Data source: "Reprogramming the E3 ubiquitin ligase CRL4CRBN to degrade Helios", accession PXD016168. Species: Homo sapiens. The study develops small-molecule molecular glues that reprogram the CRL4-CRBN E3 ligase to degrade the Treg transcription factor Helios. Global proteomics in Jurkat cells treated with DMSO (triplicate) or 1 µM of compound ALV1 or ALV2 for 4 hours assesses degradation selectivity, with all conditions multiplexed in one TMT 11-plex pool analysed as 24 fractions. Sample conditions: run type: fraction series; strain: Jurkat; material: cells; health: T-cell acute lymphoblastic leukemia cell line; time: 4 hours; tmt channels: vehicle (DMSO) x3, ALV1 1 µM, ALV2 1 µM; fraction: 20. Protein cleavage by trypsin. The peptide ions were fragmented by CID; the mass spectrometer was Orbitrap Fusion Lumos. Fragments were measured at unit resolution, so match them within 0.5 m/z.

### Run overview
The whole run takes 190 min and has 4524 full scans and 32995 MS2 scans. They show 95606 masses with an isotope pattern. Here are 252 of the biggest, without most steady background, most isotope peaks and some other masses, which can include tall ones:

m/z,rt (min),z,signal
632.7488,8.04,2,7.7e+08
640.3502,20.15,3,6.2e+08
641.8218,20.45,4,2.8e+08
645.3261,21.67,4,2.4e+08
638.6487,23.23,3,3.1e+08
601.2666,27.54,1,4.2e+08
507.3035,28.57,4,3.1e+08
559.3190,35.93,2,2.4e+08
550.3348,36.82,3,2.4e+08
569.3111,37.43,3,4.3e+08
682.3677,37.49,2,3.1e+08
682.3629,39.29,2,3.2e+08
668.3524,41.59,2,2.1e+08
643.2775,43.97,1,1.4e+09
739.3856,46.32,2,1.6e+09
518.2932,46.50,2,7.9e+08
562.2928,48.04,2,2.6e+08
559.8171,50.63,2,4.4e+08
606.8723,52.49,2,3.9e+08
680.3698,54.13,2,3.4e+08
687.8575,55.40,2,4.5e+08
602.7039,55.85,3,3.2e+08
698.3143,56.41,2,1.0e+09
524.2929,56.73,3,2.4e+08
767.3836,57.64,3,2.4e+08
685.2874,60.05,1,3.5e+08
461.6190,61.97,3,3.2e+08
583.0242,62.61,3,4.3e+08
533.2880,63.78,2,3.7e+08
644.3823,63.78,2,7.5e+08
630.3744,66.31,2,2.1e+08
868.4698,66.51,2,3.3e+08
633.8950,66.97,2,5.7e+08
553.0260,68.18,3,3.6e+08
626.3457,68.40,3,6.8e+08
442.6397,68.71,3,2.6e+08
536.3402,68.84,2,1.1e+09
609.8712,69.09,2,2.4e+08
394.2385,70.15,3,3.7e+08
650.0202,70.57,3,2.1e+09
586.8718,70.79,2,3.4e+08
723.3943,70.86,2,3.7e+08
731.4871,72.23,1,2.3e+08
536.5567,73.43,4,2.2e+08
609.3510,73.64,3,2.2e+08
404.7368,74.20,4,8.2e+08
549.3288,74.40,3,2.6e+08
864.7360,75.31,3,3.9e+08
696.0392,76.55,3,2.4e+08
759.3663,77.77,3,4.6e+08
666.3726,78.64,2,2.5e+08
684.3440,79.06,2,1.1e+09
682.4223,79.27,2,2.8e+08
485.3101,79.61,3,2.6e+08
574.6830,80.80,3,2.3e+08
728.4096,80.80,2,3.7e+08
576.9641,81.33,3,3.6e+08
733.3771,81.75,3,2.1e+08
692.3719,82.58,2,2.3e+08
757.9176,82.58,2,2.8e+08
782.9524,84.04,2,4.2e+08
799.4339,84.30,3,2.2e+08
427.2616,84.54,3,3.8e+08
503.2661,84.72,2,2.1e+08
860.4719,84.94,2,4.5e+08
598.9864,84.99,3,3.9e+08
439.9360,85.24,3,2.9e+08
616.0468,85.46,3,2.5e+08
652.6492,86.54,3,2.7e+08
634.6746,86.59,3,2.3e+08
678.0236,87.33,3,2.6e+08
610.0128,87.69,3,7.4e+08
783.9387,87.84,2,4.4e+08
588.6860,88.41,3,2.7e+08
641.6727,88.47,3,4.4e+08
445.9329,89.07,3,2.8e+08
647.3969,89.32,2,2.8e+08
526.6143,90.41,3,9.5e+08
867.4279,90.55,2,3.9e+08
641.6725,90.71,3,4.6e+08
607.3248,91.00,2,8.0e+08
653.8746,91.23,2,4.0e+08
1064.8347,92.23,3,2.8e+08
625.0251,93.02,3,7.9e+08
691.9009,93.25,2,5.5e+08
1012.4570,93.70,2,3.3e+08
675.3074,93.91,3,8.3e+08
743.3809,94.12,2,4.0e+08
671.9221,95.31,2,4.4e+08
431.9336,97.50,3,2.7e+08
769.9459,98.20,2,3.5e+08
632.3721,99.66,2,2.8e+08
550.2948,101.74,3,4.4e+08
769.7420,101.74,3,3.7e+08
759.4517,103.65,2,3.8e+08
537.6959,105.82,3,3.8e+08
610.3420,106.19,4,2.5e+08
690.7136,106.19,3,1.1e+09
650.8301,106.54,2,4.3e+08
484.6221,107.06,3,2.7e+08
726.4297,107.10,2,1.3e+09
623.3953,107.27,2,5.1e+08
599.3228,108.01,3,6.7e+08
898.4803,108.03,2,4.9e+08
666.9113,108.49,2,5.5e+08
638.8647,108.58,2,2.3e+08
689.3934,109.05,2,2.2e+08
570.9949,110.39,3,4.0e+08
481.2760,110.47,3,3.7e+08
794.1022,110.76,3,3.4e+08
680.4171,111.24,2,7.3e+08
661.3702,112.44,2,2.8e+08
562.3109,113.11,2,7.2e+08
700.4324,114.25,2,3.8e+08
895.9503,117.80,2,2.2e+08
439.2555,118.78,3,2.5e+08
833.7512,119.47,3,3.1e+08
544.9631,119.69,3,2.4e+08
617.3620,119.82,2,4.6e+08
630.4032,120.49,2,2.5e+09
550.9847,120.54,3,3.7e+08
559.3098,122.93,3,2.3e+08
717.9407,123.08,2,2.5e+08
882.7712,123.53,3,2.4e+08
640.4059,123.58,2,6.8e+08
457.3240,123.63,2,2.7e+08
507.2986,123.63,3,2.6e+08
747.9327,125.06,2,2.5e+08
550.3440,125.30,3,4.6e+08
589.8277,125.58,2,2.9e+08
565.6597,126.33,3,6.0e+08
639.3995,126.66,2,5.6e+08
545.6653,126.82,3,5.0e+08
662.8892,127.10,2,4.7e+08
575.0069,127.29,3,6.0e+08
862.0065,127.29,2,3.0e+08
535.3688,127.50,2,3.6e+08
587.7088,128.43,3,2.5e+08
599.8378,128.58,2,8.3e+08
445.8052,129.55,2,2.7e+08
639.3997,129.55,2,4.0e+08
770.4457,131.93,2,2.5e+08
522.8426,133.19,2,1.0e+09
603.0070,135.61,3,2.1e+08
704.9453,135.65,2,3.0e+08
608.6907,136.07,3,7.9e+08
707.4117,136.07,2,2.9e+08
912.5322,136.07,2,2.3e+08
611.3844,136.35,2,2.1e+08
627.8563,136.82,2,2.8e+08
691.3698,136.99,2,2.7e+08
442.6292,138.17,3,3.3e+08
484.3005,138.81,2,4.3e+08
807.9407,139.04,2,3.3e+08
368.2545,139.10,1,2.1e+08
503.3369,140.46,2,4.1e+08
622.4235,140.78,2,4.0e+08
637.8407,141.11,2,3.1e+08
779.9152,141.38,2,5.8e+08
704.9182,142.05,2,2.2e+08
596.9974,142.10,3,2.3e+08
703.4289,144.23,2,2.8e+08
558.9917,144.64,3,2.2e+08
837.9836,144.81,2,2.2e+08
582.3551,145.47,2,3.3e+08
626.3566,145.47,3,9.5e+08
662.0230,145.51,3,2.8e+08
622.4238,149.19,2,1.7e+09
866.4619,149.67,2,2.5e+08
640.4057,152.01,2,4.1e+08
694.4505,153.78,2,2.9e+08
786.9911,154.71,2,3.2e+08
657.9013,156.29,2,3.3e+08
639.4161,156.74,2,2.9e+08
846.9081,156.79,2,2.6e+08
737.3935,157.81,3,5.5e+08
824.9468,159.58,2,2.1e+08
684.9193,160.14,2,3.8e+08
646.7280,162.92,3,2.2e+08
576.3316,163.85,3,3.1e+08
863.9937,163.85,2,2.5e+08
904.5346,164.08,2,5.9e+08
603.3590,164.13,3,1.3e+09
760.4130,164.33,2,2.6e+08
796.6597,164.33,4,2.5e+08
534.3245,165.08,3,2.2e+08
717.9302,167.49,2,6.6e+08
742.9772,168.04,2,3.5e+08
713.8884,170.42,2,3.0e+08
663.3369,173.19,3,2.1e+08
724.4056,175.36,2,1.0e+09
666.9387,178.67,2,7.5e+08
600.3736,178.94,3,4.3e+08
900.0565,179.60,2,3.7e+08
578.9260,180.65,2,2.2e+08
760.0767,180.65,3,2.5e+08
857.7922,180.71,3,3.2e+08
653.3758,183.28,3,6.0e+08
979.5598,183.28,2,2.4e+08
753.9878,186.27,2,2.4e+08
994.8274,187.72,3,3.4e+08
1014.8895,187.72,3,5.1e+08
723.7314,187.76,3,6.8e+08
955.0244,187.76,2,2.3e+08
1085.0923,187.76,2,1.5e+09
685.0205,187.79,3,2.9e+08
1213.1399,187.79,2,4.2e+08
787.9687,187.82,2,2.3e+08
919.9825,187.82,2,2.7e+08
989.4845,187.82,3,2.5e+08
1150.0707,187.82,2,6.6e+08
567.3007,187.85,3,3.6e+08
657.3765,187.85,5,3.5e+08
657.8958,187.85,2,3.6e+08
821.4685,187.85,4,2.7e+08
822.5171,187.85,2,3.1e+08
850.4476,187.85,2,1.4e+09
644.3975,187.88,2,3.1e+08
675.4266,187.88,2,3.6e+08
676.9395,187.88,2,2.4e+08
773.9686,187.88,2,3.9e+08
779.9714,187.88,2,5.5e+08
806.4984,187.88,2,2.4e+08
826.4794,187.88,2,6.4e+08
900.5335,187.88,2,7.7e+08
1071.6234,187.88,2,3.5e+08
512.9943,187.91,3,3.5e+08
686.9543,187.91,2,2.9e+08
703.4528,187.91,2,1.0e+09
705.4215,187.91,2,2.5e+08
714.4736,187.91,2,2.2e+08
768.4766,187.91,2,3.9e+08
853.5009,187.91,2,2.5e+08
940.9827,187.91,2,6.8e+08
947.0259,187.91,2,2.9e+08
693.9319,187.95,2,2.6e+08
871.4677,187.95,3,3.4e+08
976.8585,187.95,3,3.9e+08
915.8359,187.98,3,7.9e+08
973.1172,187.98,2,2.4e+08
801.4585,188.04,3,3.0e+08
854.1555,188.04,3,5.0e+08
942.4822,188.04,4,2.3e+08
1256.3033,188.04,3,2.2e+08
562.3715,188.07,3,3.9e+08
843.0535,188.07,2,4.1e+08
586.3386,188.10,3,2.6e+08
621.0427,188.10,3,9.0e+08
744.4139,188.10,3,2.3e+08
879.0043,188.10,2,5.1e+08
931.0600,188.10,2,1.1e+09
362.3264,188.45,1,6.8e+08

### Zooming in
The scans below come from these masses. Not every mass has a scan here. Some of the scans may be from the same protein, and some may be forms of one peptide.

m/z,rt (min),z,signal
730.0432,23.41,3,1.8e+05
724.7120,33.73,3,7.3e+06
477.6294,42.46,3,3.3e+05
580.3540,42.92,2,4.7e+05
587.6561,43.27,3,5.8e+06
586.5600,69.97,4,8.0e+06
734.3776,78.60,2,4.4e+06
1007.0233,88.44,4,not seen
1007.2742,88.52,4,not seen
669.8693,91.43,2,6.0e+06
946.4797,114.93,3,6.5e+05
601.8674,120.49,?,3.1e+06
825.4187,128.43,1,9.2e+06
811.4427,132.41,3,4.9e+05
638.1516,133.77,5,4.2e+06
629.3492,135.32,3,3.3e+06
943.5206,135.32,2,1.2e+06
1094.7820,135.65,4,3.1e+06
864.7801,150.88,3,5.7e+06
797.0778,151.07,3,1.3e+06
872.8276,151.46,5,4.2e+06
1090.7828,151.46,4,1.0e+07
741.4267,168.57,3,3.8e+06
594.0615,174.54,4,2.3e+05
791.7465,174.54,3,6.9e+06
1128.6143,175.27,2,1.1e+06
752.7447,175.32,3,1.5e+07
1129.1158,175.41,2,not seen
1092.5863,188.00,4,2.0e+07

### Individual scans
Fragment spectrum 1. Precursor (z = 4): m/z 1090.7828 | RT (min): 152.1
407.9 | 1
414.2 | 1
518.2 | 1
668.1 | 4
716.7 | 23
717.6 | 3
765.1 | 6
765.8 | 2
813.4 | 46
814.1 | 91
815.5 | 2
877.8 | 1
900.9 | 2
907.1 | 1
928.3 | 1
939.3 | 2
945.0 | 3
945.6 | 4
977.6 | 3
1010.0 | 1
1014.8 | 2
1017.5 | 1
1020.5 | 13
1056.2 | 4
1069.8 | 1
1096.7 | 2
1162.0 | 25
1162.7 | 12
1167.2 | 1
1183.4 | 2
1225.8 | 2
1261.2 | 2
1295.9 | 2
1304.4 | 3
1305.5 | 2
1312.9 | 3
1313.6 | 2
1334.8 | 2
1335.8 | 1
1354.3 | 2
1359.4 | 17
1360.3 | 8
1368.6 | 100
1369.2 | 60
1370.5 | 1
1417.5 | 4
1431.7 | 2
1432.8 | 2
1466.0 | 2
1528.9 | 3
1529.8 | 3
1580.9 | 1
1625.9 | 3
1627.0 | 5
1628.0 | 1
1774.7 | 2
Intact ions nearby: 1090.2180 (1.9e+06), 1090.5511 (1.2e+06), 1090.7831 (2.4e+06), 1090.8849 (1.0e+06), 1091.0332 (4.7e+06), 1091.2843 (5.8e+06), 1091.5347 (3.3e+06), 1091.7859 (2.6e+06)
Peptide call: (tmt)-AAEAAASAYYNPGNPHNVYMPTSQPPPPPYYPPEDK(tmt)
Confidence: very likely, 90%
Protein: WW domain-binding protein 2 (WBP2, Q969T9)
Assignments:
ion	m/z
y6	977.6
y9++	668.1
y10	1431.7
y10++	716.7
y11	1528.9
y11++	765.1
y12	1625.9
y12++	813.4
y16++	1020.5
y35+++	1354.3
b11	1312.9
b18++	1014.8
b20++	1162.0
b23++	1304.4
b24++	1368.6
b24-H2O++	1359.4
y10 isotope	1432.8
y11 isotope	1529.8

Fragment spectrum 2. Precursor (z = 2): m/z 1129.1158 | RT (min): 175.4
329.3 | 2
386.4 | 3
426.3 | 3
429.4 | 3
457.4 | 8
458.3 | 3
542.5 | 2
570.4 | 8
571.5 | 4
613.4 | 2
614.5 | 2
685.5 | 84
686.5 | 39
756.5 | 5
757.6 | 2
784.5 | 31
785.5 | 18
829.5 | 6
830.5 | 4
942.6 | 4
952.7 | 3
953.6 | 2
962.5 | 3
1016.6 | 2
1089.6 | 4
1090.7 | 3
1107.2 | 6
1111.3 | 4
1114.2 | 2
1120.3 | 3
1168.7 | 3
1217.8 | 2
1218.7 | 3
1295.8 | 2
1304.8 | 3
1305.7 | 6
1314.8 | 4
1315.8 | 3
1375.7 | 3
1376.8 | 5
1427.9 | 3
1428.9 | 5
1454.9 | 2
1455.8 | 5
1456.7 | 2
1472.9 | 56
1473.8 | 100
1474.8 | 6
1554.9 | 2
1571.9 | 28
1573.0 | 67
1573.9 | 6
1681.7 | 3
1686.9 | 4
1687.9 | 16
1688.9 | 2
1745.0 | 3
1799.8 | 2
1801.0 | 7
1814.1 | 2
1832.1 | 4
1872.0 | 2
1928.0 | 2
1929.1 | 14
Peptide call: (tmt)-VGALDVPASQ(deam)FLGSATSPGPR
Confidence: toss-up, 55%
Runners-up: (tmt)-VGALDVPASQFLGSATSPGPR with an M+1 precursor (long shot, 35%)
Deamidation and a 13C precursor both add about 1 Da.
Protein: Tuberin (TSC2, P49815)
Assignments (first sequence):
ion	m/z
y4	426.3
y6	614.5
y9	829.5
y10	942.6
y11	1089.6
y12	1218.7
y13	1305.7
y14	1376.8
y15	1473.8
y17	1687.9
y18	1801.0
y19	1872.0
b2	386.4
b3	457.4
b4	570.4
b6	784.5
b8	952.7
b10	1168.7
b11	1315.8
b12	1428.9
b16	1745.0
b17	1832.1
y15-H2O	1455.8
b17-H2O	1814.1
a3	429.4
a4	542.5
a6	756.5
y7 or b5	685.5
y16 or b14	1573.0
y20 or b18	1929.1
prec-H2O++	1120.3
b3 isotope	458.3
b6 isotope	785.5
y9 isotope	830.5
y11 isotope	1090.7
y15 isotope	1474.8
y17 isotope	1688.9

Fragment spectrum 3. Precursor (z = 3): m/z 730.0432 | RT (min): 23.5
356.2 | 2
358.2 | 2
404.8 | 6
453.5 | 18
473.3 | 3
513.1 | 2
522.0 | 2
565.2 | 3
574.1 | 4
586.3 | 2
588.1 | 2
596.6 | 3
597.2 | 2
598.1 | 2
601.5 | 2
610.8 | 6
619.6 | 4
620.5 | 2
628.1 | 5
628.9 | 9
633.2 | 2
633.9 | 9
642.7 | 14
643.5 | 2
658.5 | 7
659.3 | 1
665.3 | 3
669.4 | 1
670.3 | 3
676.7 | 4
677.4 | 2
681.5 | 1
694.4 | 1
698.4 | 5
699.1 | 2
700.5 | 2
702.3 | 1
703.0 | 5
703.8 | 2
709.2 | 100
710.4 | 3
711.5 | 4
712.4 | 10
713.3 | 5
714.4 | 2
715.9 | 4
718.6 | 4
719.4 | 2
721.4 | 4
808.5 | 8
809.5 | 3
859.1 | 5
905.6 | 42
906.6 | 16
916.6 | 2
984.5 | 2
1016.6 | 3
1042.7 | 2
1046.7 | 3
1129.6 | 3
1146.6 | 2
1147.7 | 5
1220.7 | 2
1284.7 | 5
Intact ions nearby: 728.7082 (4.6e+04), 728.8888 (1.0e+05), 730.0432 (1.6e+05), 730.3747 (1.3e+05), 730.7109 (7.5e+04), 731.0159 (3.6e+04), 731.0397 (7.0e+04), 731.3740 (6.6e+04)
Peptide call: (tmt)-QNM(ox)GPSGQTHPPPQTLPR
Confidence: near certain, 99%
Protein: RNA-binding protein 12 (RBM12, Q9NTZ6)
Assignments:
ion	m/z
y6	711.5
y7	808.5
y8	905.6
y8++	453.5
y9	1042.7
y9++	522.0
y16++	859.1
b10++	642.7
y5-H2O	596.6
b4-H2O	658.5
b4-H2O isotope	659.3
y7 isotope	809.5
y8 isotope	906.6

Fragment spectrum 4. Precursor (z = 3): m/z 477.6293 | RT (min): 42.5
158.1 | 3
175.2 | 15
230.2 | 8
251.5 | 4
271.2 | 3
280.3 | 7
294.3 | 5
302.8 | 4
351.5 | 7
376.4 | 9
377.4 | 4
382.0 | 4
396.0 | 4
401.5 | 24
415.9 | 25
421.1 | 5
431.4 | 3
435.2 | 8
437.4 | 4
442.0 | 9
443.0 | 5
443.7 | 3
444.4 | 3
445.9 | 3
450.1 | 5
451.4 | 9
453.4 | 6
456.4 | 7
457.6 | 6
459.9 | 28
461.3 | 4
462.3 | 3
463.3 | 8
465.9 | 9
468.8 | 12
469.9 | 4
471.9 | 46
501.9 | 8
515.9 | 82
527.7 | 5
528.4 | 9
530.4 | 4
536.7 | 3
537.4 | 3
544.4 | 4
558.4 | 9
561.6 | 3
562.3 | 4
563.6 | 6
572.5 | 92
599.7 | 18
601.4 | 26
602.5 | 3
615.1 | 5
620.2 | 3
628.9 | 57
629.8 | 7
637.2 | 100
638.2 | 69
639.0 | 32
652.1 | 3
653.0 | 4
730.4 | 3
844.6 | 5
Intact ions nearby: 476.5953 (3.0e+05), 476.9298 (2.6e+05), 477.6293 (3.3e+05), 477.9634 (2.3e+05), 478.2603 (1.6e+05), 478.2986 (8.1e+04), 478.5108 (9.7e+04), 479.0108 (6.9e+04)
Peptide call: (tmt)-K(tmt)NEAELLR
Confidence: near certain, 99%
Protein: Leucine zipper putative tumor suppressor 1 (LZTS1, Q9Y250)
Assignments:
ion	m/z
y1	175.2
y3	401.5
y4	530.4
y5	601.4
y6	730.4
y7	844.6
b3++	415.9
b4++	451.4
b5++	515.9
b6++	572.5
b7++	628.9
prec-H2O+++	471.9
y5 isotope	602.5

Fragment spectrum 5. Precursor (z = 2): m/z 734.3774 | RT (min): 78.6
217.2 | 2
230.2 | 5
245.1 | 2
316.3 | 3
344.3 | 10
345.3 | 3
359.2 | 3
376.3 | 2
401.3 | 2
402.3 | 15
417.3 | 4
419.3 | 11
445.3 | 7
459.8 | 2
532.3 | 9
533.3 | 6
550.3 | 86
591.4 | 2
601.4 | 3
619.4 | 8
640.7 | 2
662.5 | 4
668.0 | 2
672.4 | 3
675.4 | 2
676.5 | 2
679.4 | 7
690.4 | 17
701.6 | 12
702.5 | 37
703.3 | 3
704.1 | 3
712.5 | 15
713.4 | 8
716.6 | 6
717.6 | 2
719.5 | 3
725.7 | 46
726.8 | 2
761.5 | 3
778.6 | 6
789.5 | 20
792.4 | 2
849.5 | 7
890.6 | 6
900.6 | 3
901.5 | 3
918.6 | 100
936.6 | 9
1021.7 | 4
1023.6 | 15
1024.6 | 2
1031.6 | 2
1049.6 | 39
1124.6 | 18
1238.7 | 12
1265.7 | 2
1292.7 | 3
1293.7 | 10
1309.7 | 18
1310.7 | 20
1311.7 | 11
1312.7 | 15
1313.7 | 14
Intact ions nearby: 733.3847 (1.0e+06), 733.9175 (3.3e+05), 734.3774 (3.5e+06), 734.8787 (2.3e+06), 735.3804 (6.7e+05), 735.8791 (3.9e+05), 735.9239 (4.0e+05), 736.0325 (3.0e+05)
Peptide call: (tmt)-NTSSAVEMPFR
Confidence: near certain, 99%
Protein: Protein lin-9 homolog (LIN9, Q5TKA1)
Assignments:
ion	m/z
y3	419.3
y4	550.3
y5	679.4
y6	778.6
y7	849.5
y8	936.6
y9	1023.6
y10	1124.6
b1	344.3
b2	445.3
b3	532.3
b4	619.4
b5	690.4
b6	789.5
b7	918.6
b8	1049.6
b10	1293.7
y3-H2O	401.3
y3-NH3	402.3
b4-H2O	601.4
b5-H2O	672.4
b7-H2O	900.6
b8-H2O	1031.6
a1	316.3
a2	417.3
a4	591.4
a7	890.6
a8	1021.7
prec-H2O++	725.7
y9 isotope	1024.6

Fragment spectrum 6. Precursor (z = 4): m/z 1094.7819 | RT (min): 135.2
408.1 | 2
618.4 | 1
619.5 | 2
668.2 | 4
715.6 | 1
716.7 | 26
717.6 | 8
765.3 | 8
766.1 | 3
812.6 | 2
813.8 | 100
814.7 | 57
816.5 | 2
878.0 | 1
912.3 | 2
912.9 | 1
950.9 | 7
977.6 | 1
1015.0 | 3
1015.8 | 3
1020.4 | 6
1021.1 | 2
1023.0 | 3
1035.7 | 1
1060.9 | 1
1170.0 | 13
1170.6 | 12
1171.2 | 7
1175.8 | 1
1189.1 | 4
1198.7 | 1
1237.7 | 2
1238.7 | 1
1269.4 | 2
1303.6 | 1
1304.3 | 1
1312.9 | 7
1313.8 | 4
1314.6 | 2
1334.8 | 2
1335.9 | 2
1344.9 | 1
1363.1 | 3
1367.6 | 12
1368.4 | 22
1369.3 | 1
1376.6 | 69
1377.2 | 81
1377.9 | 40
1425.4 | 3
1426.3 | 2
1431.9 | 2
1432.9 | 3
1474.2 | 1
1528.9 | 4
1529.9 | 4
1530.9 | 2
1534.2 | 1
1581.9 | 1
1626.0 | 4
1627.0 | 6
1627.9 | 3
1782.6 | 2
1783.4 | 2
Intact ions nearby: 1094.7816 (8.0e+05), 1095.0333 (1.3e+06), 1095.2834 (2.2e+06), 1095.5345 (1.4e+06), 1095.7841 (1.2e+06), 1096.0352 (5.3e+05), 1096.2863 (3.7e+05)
Against scan 1, this peptide measures about 16.00 Da heavier. Shared peaks include scan 1's y6, y9++, y10, y10++, y11, y12, y12++ and y16++. Shifted by that mass, divided by the ion's charge: scan 1's b20++ to 1170.0, b24++ to 1376.6.
Peptide call: (tmt)-AAEAAASAYYNPGNPHNVYM(ox)PTSQPPPPPYYPPEDK(tmt)
Confidence: very likely, 90%
Protein: WW domain-binding protein 2 (WBP2, Q969T9)
Assignments:
ion	m/z
y4	717.6
y5++	408.1
y6	977.6
y8	1237.7
y9	1334.8
y9++	668.2
y10	1431.9
y10++	716.7
y11	1528.9
y12	1626.0
y12++	813.8
y16++	1020.4
y34+++	1335.9
b9	1035.7
b10	1198.7
b11	1312.9
b20++	1170.0
b24++	1376.6
a10	1170.6
b24-H2O++ or b24-NH3++	1367.6
y8 isotope	1238.7
b11 isotope	1313.8
y11 isotope	1529.9

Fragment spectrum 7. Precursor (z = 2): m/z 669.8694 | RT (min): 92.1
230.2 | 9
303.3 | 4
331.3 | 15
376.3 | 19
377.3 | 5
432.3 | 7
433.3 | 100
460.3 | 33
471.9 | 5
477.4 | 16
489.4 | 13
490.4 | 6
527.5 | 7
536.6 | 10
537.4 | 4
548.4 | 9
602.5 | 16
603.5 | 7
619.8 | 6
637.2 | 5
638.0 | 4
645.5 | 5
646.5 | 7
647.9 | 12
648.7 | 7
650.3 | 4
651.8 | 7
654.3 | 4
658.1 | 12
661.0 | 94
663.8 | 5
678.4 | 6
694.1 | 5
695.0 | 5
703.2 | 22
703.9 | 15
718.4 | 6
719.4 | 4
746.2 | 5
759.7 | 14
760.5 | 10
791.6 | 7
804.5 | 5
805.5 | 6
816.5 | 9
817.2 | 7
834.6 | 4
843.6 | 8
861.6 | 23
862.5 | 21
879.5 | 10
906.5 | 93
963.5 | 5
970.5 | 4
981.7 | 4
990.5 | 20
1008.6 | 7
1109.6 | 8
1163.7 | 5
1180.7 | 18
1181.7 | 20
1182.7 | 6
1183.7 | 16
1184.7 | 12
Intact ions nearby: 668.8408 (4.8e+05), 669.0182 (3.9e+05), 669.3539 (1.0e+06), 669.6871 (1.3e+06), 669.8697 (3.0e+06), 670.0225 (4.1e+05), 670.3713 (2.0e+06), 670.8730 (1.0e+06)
Peptide call: none found

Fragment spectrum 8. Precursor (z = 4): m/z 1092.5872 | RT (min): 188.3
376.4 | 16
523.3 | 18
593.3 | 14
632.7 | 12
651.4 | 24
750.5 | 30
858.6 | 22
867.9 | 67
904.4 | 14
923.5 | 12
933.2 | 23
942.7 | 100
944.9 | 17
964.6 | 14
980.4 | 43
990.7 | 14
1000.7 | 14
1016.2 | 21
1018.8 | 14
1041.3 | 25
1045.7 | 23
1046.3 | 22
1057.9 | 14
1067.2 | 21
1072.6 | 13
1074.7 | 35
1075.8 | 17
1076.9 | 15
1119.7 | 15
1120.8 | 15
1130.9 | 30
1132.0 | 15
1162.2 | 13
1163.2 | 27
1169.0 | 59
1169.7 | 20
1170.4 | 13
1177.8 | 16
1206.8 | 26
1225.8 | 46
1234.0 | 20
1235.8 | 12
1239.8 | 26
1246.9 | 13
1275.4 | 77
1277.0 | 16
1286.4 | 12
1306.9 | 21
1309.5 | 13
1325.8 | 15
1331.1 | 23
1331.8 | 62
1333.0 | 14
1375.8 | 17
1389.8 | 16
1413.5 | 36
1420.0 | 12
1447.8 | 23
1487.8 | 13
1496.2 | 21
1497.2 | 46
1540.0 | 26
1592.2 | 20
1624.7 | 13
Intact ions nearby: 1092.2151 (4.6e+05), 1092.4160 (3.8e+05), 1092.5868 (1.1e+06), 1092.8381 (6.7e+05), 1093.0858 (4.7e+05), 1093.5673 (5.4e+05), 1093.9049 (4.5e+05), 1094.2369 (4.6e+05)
Peptide call: (tmt)-MDVLQFLEGIPVDEN(deam)AVHVLVDNNGQGLGQALVQFK(tmt) with an M+1 precursor
Confidence: toss-up, 55%
Runners-up: (tmt)-MDVLQFLEGIPVDENAVHVLVDNN(deam)GQGLGQALVQFK(tmt) with an M+1 precursor (long shot, 15%); (tmt)-MDVLQ(deam)FLEGIPVDENAVHVLVDNNGQGLGQALVQFK(tmt) with an M+1 precursor (long shot, 10%); (tmt)-MDVLQFLEGIPVDENAVHVLVDN(deam)NGQGLGQALVQFK(tmt) with an M+1 precursor (long shot, 5%)
Protein: RNA-binding protein 12 (RBM12, Q9NTZ6)
Assignments (first sequence):
ion	m/z
y1	376.4
y2	523.3
y3	651.4
y4	750.5
y25++	1447.8
y26++	1496.2
b10	1375.8
b19++	1169.0
b20++	1225.8
b21++	1275.4
b22++	1333.0
b28++	1624.7
y7-NH3	1045.7
y23-H2O++	1331.8
y8 or b18++	1119.7

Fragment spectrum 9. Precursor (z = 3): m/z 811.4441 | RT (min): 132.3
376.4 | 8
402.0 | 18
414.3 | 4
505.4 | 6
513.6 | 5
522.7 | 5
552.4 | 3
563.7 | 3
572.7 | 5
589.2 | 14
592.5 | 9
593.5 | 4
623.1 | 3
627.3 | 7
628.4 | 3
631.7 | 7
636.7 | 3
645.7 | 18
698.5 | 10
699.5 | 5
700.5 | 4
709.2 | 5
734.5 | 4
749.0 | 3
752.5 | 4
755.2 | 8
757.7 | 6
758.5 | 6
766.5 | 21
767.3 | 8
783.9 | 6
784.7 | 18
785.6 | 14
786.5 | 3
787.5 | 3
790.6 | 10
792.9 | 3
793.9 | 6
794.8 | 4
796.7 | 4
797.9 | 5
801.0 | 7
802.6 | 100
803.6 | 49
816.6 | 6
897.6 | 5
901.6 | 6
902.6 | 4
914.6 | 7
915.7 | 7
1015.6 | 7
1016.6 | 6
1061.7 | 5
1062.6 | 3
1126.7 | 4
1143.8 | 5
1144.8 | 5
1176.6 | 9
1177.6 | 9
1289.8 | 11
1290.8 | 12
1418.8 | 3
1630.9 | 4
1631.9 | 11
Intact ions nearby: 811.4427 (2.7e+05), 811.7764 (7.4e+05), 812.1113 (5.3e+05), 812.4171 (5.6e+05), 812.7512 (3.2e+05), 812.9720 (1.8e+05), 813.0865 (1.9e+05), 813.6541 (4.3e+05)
Peptide call: (tmt)-AIVNASEM(ox)DIQNVPLSEK(tmt)
Confidence: near certain, 99%
Protein: Protein Mis18-beta (OIP5, O43482)
Assignments:
ion	m/z
y1	376.4
y2	505.4
y3	592.5
y5	802.6
y5++	402.0
y6	901.6
y7	1015.6
y8	1143.8
b2	414.3
b3	513.6
b4	627.3
b5	698.5
b7	914.6
b8	1061.7
b9	1176.6
b9++	589.2
b10	1289.8
b10++	645.7
b12++	766.5
b13	1630.9
y5-H2O	784.7
y8-NH3	1126.7
b7-NH3	897.6
y3 isotope	593.5
b4 isotope	628.4
b5 isotope	699.5
y5 isotope	803.6
y6 isotope	902.6
b8 isotope	1062.6

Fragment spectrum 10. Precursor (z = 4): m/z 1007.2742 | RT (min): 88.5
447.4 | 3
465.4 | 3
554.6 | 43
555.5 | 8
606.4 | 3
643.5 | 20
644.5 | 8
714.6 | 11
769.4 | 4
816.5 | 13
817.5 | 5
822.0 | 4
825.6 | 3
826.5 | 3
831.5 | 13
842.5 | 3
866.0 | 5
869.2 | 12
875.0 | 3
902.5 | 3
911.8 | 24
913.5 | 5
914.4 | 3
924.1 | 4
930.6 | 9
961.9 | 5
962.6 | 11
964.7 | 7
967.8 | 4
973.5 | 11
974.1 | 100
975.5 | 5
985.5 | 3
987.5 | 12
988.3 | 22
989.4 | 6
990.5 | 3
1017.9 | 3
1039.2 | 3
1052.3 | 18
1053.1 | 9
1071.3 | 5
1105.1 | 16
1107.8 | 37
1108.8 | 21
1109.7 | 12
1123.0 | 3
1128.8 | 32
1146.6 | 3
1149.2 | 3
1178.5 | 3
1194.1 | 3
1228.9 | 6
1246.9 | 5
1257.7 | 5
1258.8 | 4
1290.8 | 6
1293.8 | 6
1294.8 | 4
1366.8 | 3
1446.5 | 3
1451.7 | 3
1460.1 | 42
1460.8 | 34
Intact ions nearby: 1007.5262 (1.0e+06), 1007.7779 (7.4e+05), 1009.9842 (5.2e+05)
Peptide call: (tmt)-LASAEDSAPADK(tmt)DEDEPPGHLQGEPPAQAPVAK(tmt) with an M+1 precursor
Confidence: near certain, 98%
Protein: Coiled-coil and C2 domain-containing protein 1B (CC2D1B, Q5T0F9)
Assignments:
ion	m/z
y2	447.4
y4	643.5
y5	714.6
y6	842.5
y9	1107.8
y9++	554.6
y11	1293.8
b6	816.5
b11	1257.7
b15++	987.5
b16++	1052.3
b20+++	831.5
b21+++	869.2
b22++	1366.8
b22+++	911.8
b24++	1460.1
y4 isotope	644.5
b6 isotope	817.5
y9 isotope	1108.8
b11 isotope	1258.8
y11 isotope	1294.8

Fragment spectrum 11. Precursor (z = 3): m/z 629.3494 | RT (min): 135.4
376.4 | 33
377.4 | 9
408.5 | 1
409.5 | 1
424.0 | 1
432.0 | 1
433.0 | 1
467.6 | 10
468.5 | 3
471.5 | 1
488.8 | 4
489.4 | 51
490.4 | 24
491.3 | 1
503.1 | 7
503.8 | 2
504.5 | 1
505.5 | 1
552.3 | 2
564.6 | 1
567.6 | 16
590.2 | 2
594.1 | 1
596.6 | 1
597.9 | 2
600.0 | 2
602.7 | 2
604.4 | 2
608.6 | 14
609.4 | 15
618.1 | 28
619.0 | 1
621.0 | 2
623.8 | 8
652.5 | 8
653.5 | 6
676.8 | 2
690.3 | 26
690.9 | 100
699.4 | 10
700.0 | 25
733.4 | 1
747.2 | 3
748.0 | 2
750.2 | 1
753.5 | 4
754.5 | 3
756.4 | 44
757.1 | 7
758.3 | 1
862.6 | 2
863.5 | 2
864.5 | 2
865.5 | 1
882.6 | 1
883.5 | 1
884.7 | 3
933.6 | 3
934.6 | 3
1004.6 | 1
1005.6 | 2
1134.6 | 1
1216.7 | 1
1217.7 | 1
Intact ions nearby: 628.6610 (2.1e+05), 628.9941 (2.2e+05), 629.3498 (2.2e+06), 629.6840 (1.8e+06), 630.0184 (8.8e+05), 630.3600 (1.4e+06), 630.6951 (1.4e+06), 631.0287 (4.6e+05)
Peptide call: (tmt)-LDSPGYAAETYLK(tmt)
Confidence: near certain, 99%
Protein: Intraflagellar transport protein 122 homolog (IFT122, Q9HBG6)
Assignments:
ion	m/z
y1	376.4
y2	489.4
y3	652.5
y4	753.5
b7	933.6
b7++	467.6
b8++	503.1
b9++	567.6
b10++	618.1
b12++	756.4
b11-H2O++	690.3
b12-H2O++	747.2
b5 or b11++	699.4
prec-H2O+++	623.8
y1 isotope	377.4

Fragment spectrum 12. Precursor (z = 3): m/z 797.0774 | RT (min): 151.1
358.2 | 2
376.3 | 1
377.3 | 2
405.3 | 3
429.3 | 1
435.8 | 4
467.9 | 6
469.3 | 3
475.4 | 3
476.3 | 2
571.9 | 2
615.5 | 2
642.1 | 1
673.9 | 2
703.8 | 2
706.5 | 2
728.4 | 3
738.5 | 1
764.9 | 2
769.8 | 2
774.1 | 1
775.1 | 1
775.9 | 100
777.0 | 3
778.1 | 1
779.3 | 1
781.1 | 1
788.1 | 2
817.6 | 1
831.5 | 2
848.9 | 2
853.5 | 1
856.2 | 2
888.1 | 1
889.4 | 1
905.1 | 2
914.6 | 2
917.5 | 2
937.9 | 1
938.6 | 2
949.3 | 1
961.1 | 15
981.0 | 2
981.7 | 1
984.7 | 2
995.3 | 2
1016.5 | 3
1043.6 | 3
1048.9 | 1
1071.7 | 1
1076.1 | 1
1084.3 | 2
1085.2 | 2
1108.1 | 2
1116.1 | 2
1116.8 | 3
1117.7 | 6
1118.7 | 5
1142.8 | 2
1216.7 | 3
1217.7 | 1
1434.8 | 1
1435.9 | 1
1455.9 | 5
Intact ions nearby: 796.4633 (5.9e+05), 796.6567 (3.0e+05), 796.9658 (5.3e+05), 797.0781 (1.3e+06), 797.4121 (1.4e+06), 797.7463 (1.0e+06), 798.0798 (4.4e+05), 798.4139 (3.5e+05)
Peptide call: (tmt)-QAWLGEEVLAEPRPDM(ox)FR
Confidence: near certain, 99%
Protein: Regulator of G-protein signaling 14 (RGS14, O43566)
Assignments:
ion	m/z
y3	469.3
y7++	467.9
y17++	1016.5
b3	615.5
b4	728.4
b7	1043.6
b11	1455.9
b15++	961.1
y7-NH3	917.5

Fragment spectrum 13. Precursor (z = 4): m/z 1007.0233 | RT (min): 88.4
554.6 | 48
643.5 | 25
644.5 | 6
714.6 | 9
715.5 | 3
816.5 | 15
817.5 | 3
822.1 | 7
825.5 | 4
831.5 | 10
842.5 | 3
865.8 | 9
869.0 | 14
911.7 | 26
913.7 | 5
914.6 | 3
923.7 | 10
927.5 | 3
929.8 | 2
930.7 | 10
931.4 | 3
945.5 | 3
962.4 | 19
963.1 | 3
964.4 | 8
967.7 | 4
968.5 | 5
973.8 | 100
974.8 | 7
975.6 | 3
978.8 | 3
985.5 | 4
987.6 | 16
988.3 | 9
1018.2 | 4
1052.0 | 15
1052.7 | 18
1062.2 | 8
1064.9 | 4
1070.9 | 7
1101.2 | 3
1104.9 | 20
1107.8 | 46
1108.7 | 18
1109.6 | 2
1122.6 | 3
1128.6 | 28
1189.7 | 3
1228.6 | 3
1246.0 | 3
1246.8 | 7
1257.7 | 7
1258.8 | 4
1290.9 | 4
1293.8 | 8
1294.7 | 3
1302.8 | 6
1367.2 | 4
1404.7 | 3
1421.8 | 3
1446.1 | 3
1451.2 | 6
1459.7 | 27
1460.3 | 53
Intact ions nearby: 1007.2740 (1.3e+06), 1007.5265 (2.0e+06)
Peptide call: (tmt)-LASAEDSAPADK(tmt)DEDEPPGHLQGEPPAQAPVAK(tmt)
Confidence: near certain, 99%
Protein: Coiled-coil and C2 domain-containing protein 1B (CC2D1B, Q5T0F9)
Assignments:
ion	m/z
y4	643.5
y5	714.6
y9	1107.8
y9++	554.6
y11	1293.8
y12	1421.8
y17++	962.4
y22+++	923.7
b6	816.5
b11	1257.7
b13++	865.8
b15++	987.6
b16++	1052.0
b20+++	831.5
b21++	1302.8
b21+++	869.0
b22+++	911.7
b24++	1459.7
b24+++	973.8
b28+++	1104.9
b29+++	1128.6
y4 isotope	644.5
y5 isotope	715.5
b6 isotope	817.5
y9 isotope	1108.7
b11 isotope	1258.8
y11 isotope	1294.7

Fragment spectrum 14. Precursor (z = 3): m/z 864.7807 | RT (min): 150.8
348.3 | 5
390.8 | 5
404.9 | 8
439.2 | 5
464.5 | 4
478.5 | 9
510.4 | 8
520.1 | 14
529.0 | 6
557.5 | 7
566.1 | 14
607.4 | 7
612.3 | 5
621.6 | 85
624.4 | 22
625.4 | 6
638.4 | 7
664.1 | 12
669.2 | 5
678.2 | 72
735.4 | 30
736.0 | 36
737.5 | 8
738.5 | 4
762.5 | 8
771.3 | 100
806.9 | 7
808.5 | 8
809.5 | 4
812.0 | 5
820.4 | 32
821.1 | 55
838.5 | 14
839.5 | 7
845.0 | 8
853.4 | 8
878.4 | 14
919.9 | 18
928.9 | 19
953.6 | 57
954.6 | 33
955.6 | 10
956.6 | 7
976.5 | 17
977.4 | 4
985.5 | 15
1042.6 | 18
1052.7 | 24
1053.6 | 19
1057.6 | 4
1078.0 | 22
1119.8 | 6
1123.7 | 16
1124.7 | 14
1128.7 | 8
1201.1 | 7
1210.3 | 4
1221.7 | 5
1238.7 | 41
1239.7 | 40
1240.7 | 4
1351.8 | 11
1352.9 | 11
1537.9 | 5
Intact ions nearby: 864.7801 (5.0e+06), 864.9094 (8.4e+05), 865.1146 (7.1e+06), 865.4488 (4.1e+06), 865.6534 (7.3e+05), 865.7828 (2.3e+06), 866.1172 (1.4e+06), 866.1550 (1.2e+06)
Peptide call: (tmt)-GVHDGLFTGQIDAVDTLNATYR
Confidence: near certain, 99%
Protein: Protein lin-9 homolog (LIN9, Q5TKA1)
Assignments:
ion	m/z
y3	439.2
y4	510.4
y5	624.4
y6	737.5
y7	838.5
y8	953.6
y9	1052.7
y10	1123.7
y11	1238.7
y12	1351.8
b4	638.4
b5++	348.3
b6	808.5
b6++	404.9
b7++	478.5
b8++	529.0
b9++	557.5
b10++	621.6
b11++	678.2
b12++	735.4
b13++	771.3
b14++	820.4
b15++	878.4
b16++	928.9
b17++	985.5
b19++	1078.0
y5-NH3	607.4
y11-NH3	1221.7
b8-H2O++	520.1
b16-H2O++ or b16-NH3++	919.9
y5 isotope	625.4
y6 isotope	738.5
b6 isotope	809.5
y7 isotope	839.5
y8 isotope	954.6
y9 isotope	1053.6
y10 isotope	1124.7
y11 isotope	1239.7
y12 isotope	1352.9

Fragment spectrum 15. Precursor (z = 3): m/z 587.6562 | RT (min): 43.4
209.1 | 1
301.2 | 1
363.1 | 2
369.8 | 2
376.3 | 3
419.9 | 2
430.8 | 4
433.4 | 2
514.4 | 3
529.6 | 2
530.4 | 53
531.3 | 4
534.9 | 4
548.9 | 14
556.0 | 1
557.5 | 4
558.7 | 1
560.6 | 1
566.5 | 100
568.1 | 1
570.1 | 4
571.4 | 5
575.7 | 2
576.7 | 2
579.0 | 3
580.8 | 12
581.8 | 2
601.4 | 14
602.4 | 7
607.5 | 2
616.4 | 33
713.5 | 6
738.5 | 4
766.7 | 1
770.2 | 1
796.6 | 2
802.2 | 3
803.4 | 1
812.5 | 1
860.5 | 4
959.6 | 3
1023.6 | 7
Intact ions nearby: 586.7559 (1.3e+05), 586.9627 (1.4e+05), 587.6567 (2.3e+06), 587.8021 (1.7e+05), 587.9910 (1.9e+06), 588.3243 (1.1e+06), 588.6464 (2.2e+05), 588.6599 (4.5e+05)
Peptide call: (tmt)-GNIAQM(ox)YHAPGK(tmt)
Confidence: near certain, 99%
Protein: Periodic tryptophan protein 2 homolog (PWP2, Q15269)
Assignments:
ion	m/z
y1	376.3
y3	530.4
y4	601.4
y5	738.5
y5++	369.8
b3	514.4
b5	713.5
b6	860.5
b6++	430.8
b7	1023.6
b8++	580.8
b9++	616.4
a4	557.5
y3 isotope	531.3
y4 isotope	602.4

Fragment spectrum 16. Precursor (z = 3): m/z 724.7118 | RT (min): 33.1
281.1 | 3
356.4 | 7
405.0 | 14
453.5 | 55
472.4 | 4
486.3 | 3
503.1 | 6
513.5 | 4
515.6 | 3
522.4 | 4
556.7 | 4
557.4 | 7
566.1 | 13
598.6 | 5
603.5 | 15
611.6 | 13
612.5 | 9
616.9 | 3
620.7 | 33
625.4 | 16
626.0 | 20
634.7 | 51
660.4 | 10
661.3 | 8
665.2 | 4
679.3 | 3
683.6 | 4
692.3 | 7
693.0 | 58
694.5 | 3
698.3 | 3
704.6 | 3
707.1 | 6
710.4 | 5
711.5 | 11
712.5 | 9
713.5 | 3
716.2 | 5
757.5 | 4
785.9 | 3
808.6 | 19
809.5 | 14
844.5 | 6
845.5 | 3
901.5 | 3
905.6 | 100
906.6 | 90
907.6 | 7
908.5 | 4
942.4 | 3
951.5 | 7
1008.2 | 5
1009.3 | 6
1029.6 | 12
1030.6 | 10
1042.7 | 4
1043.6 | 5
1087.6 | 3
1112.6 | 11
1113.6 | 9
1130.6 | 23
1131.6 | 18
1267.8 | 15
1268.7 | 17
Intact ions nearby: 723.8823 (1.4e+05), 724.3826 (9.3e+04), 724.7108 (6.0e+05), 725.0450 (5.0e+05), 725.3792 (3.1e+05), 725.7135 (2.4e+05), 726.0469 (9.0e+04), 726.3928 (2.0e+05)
Relative to scan 3, the neutral mass is about 15.99 Da lighter. Recurring here: scan 3's y6, y7, y8, y8++ and y9. Shifted by that mass, divided by the ion's charge: that scan's b10++ to 634.7.
Peptide call: (tmt)-QNMGPSGQTHPPPQTLPR
Confidence: near certain, 99%
Protein: RNA-binding protein 12 (RBM12, Q9NTZ6)
Assignments:
ion	m/z
y4	486.3
y6	711.5
y6++	356.4
y7	808.6
y7++	405.0
y8	905.6
y8++	453.5
y9	1042.7
y12++	665.2
b2	472.4
b3	603.5
b4	660.4
b5	757.5
b6	844.5
b7	901.5
b8	1029.6
b9	1130.6
b9++	566.1
b10	1267.8
b10++	634.7
y6-NH3	694.5
b9-H2O	1112.6
b10-H2O++	625.4
b6 isotope	845.5
b9-H2O isotope	1113.6
b9 isotope	1131.6

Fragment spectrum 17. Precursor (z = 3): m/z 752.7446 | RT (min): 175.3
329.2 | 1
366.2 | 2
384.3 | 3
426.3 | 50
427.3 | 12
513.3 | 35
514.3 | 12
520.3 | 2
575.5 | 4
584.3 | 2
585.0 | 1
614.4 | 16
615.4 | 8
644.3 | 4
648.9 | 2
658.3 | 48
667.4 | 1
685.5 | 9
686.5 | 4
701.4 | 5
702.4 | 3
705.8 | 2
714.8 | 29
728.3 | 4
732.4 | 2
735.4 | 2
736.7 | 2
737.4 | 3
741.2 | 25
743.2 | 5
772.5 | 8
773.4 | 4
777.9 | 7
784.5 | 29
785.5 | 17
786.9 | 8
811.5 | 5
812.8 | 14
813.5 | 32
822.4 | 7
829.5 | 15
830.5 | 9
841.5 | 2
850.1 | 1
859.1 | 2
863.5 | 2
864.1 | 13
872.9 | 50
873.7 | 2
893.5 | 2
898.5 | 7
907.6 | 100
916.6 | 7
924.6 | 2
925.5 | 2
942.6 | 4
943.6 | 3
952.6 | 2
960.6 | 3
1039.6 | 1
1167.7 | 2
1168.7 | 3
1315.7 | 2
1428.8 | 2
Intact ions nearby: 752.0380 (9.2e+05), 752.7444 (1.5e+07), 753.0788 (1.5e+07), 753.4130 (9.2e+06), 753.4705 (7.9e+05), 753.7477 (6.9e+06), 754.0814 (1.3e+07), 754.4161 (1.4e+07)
Peptide call: (tmt)-VGALDVPASQFLGSATSPGPR
Confidence: near certain, 99%
Protein: Tuberin (TSC2, P49815)
Assignments:
ion	m/z
y4	426.3
y5	513.3
y6	614.4
y8	772.5
y9	829.5
y10	942.6
b6	784.5
b8	952.6
b9	1039.6
b10	1167.7
b10++	584.3
b11++	658.3
b12++	714.8
b13++	743.2
b16++	872.9
y9-H2O	811.5
b10-H2O++	575.5
b5 or y7	685.5
y4 isotope	427.3
y5 isotope	514.3
y6 isotope	615.4
y8 isotope	773.4
b6 isotope	785.5
y9 isotope	830.5
y10 isotope	943.6

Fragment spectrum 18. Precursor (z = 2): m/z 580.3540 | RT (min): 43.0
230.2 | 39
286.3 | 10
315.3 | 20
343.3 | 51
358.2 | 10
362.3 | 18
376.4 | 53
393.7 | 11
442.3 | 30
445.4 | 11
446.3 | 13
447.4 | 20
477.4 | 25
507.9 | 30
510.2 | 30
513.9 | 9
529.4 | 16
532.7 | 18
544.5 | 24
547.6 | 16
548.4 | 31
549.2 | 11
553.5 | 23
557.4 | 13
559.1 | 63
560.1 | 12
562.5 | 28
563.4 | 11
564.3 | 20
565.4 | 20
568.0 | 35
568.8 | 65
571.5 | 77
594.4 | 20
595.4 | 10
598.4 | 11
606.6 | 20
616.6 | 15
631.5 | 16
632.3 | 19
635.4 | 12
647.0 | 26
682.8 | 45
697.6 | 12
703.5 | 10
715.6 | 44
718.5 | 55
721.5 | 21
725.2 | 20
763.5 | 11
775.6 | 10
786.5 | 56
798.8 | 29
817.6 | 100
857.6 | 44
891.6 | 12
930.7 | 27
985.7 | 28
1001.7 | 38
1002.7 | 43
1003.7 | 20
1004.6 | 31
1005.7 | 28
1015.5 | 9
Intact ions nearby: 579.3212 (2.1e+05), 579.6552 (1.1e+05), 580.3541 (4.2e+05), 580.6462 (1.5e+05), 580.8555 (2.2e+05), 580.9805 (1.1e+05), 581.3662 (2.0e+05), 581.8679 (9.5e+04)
Peptide call: (tmt)-LVSSVAAQR
Confidence: near certain, 99%
Protein: Regulator of G-protein signaling 14 (RGS14, O43566)
Assignments:
ion	m/z
y4	445.4
y5	544.5
y6	631.5
y7	718.5
y8	817.6
b1	343.3
b2	442.3
b3	529.4
b4	616.6
b5	715.6
b6	786.5
b7	857.6
b8	985.7
y2-NH3	286.3
b4-H2O	598.4
b5-H2O	697.6
a1	315.3
prec-H2O++	571.5

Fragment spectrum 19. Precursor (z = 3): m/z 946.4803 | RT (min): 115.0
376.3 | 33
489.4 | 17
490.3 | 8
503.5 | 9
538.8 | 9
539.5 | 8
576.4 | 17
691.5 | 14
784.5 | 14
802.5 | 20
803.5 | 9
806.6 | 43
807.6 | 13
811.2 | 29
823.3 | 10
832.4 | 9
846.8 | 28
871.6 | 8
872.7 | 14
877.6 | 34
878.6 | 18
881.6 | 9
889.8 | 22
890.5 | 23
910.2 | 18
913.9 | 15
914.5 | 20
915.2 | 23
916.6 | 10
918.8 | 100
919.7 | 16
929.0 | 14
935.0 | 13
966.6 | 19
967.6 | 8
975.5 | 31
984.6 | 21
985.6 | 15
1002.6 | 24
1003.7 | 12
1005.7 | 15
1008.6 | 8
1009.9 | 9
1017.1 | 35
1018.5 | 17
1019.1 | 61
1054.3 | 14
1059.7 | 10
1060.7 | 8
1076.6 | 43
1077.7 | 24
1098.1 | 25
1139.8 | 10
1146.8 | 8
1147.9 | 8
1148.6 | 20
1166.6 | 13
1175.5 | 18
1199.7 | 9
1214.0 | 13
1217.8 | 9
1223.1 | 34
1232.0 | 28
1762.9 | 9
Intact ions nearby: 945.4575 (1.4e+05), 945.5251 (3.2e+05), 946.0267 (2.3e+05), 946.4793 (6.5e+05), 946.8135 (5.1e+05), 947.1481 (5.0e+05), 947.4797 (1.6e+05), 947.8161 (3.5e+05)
Peptide call: IQTSLTSASLGSADENSVAQADDSLK(tmt)
Confidence: near certain, 99%
Protein: Tuberin (TSC2, P49815)
Assignments:
ion	m/z
y1	376.3
y2	489.4
y3	576.4
y4	691.5
y5	806.6
y6	877.6
y7	1005.7
y7++	503.5
y8	1076.6
y8++	538.8
y13++	811.2
y14++	846.8
y16++	918.8
y17++	975.5
y18++	1018.5
y19++	1054.3
b8	802.5
b10	1002.6
b11	1059.7
b12	1146.8
b13	1217.8
b25++	1232.0
b8-H2O	784.5
b9-H2O	871.6
b10-H2O	984.6
b13-H2O	1199.7
y9 or b24++	1175.5
b8 isotope	803.5
y5 isotope	807.6
y6 isotope	878.6
b10 isotope	1003.7
b11 isotope	1060.7
y8 isotope	1077.7

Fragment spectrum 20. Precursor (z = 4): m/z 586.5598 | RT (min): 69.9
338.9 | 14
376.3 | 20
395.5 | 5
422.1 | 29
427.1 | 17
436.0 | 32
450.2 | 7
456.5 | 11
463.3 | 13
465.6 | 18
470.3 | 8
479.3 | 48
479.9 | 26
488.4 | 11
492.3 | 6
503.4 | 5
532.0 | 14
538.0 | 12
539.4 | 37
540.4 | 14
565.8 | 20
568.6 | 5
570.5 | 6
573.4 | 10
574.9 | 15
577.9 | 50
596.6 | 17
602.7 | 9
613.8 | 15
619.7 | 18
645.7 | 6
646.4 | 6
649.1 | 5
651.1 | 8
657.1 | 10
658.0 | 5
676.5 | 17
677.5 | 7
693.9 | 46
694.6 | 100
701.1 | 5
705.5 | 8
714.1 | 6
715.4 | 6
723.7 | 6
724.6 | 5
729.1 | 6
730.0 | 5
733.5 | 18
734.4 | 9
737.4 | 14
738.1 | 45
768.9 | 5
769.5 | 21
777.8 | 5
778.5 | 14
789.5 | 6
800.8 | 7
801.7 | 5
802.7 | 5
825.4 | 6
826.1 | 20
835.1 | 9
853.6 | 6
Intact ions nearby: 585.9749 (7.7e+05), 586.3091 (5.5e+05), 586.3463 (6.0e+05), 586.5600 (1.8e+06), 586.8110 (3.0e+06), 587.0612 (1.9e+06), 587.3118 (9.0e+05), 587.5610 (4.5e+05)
Peptide call: (tmt)-EETGSHSPVC(cam)LQLHYK(tmt)
Confidence: near certain, 99%
Protein: Autophagy-related protein 2 homolog B (ATG2B, Q96BY7)
Assignments:
ion	m/z
y1	376.3
y2	539.4
y3	676.5
y3++	338.9
y4	789.5
y8++	645.7
y9++	693.9
y10++	737.4
b2	488.4
b4	646.4
b5	733.5
b6++	436.0
b7++	479.3
b11++	714.1
b5-H2O	715.4
y2 isotope	540.4
y3 isotope	677.5
b5 isotope	734.4

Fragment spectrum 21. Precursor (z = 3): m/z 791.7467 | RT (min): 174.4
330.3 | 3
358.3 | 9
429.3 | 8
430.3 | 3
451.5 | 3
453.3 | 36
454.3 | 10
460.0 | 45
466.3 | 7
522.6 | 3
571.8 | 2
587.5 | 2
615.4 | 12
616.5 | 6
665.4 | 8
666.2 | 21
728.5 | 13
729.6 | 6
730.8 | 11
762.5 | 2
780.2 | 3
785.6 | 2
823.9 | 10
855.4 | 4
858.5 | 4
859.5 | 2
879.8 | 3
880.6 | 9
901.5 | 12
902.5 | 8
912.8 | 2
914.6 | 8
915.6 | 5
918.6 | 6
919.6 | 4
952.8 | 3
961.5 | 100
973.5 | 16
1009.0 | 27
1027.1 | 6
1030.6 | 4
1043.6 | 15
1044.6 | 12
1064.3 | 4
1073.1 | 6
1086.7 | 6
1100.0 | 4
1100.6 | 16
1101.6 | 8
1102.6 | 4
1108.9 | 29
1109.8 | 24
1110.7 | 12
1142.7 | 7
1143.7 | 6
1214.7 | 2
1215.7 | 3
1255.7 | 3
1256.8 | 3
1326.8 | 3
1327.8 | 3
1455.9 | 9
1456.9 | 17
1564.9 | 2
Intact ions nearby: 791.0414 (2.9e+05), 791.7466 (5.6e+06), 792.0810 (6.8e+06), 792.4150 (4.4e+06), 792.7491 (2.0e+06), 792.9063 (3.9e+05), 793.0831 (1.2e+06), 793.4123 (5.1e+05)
Relative to scan 12, this peptide measures about 15.99 Da lighter. Shared peaks include that scan's b3, b4, b7 and b11. Shifted by that mass, divided by the ion's charge: scan 12's y3 to 453.3, y7++ to 460.0.
Peptide call: (tmt)-QAWLGEEVLAEPRPDMFR
Confidence: near certain, 99%
Protein: Regulator of G-protein signaling 14 (RGS14, O43566)
Assignments:
ion	m/z
y3	453.3
y5	665.4
y7	918.6
y7++	460.0
y11++	666.2
y12++	730.8
b1	358.3
b2	429.3
b3	615.4
b4	728.5
b5	785.6
b6	914.6
b7	1043.6
b8	1142.7
b9	1255.7
b10	1326.8
b11	1455.9
y7-NH3	901.5
y8-NH3	1030.6
y10-NH3	1214.7
a1	330.3
a3	587.5
b2 isotope	430.3
y3 isotope	454.3
b4 isotope	729.6
y7-NH3 isotope	902.5
b6 isotope	915.6
y7 isotope	919.6
b7 isotope	1044.6
b8 isotope	1143.7
b10 isotope	1327.8

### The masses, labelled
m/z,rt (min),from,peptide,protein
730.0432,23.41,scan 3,(tmt)-QNM(ox)GPSGQTHPPPQTLPR,RBM12
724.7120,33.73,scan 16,(tmt)-QNMGPSGQTHPPPQTLPR,RBM12
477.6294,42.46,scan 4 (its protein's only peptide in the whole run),(tmt)-K(tmt)NEAELLR,LZTS1 (rests on one peptide)
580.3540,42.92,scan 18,(tmt)-LVSSVAAQR,RGS14
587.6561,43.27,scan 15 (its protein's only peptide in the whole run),(tmt)-GNIAQM(ox)YHAPGK(tmt),PWP2 (rests on one peptide)
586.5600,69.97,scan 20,(tmt)-EETGSHSPVC(cam)LQLHYK(tmt),ATG2B
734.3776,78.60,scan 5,(tmt)-NTSSAVEMPFR,LIN9
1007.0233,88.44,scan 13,(tmt)-LASAEDSAPADK(tmt)DEDEPPGHLQGEPPAQAPVAK(tmt),CC2D1B
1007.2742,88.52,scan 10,(tmt)-LASAEDSAPADK(tmt)DEDEPPGHLQGEPPAQAPVAK(tmt) with an M+1 precursor,CC2D1B
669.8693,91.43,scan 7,unknown,-
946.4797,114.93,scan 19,IQTSLTSASLGSADENSVAQADDSLK(tmt),TSC2
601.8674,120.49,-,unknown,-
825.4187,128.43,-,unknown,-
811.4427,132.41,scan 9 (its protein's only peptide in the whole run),(tmt)-AIVNASEM(ox)DIQNVPLSEK(tmt),OIP5 (rests on one peptide)
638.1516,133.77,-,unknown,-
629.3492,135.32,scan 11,(tmt)-LDSPGYAAETYLK(tmt),IFT122
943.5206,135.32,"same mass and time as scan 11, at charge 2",(tmt)-LDSPGYAAETYLK(tmt),IFT122
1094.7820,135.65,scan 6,(tmt)-AAEAAASAYYNPGNPHNVYM(ox)PTSQPPPPPYYPPEDK(tmt),WBP2
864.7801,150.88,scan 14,(tmt)-GVHDGLFTGQIDAVDTLNATYR,LIN9
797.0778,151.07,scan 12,(tmt)-QAWLGEEVLAEPRPDM(ox)FR,RGS14
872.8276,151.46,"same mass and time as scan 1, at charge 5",(tmt)-AAEAAASAYYNPGNPHNVYMPTSQPPPPPYYPPEDK(tmt),WBP2
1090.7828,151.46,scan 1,(tmt)-AAEAAASAYYNPGNPHNVYMPTSQPPPPPYYPPEDK(tmt),WBP2
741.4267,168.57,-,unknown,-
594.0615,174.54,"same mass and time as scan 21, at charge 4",(tmt)-QAWLGEEVLAEPRPDMFR,RGS14
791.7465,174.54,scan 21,(tmt)-QAWLGEEVLAEPRPDMFR,RGS14
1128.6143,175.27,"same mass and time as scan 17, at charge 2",(tmt)-VGALDVPASQFLGSATSPGPR,TSC2
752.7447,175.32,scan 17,(tmt)-VGALDVPASQFLGSATSPGPR,TSC2
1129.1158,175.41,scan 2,(tmt)-VGALDVPASQ(deam)FLGSATSPGPR (uncertain),TSC2
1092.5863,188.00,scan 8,(tmt)-MDVLQFLEGIPVDEN(deam)AVHVLVDNNGQGLGQALVQFK(tmt) with an M+1 precursor (uncertain),RBM12

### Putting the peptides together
- Scans 2, 17 and 19: 2 peptides of Tuberin (TSC2, P49815). These scans cover residues 991-1016 and 1139-1159 of its 1807 residues.
- Scans 3, 8 and 16: 2 peptides of RNA-binding protein 12 (RBM12, Q9NTZ6). These scans cover residues 393-410 and 558-593 of its 932 residues.
- Scans 5 and 14: 2 peptides of Protein lin-9 homolog (LIN9, Q5TKA1). These scans cover residues 46-56 and 232-253 of its 542 residues.
- Scans 12, 18 and 21: 2 peptides of Regulator of G-protein signaling 14 (RGS14, O43566). These scans cover residues 139-156 and 430-438 of its 566 residues.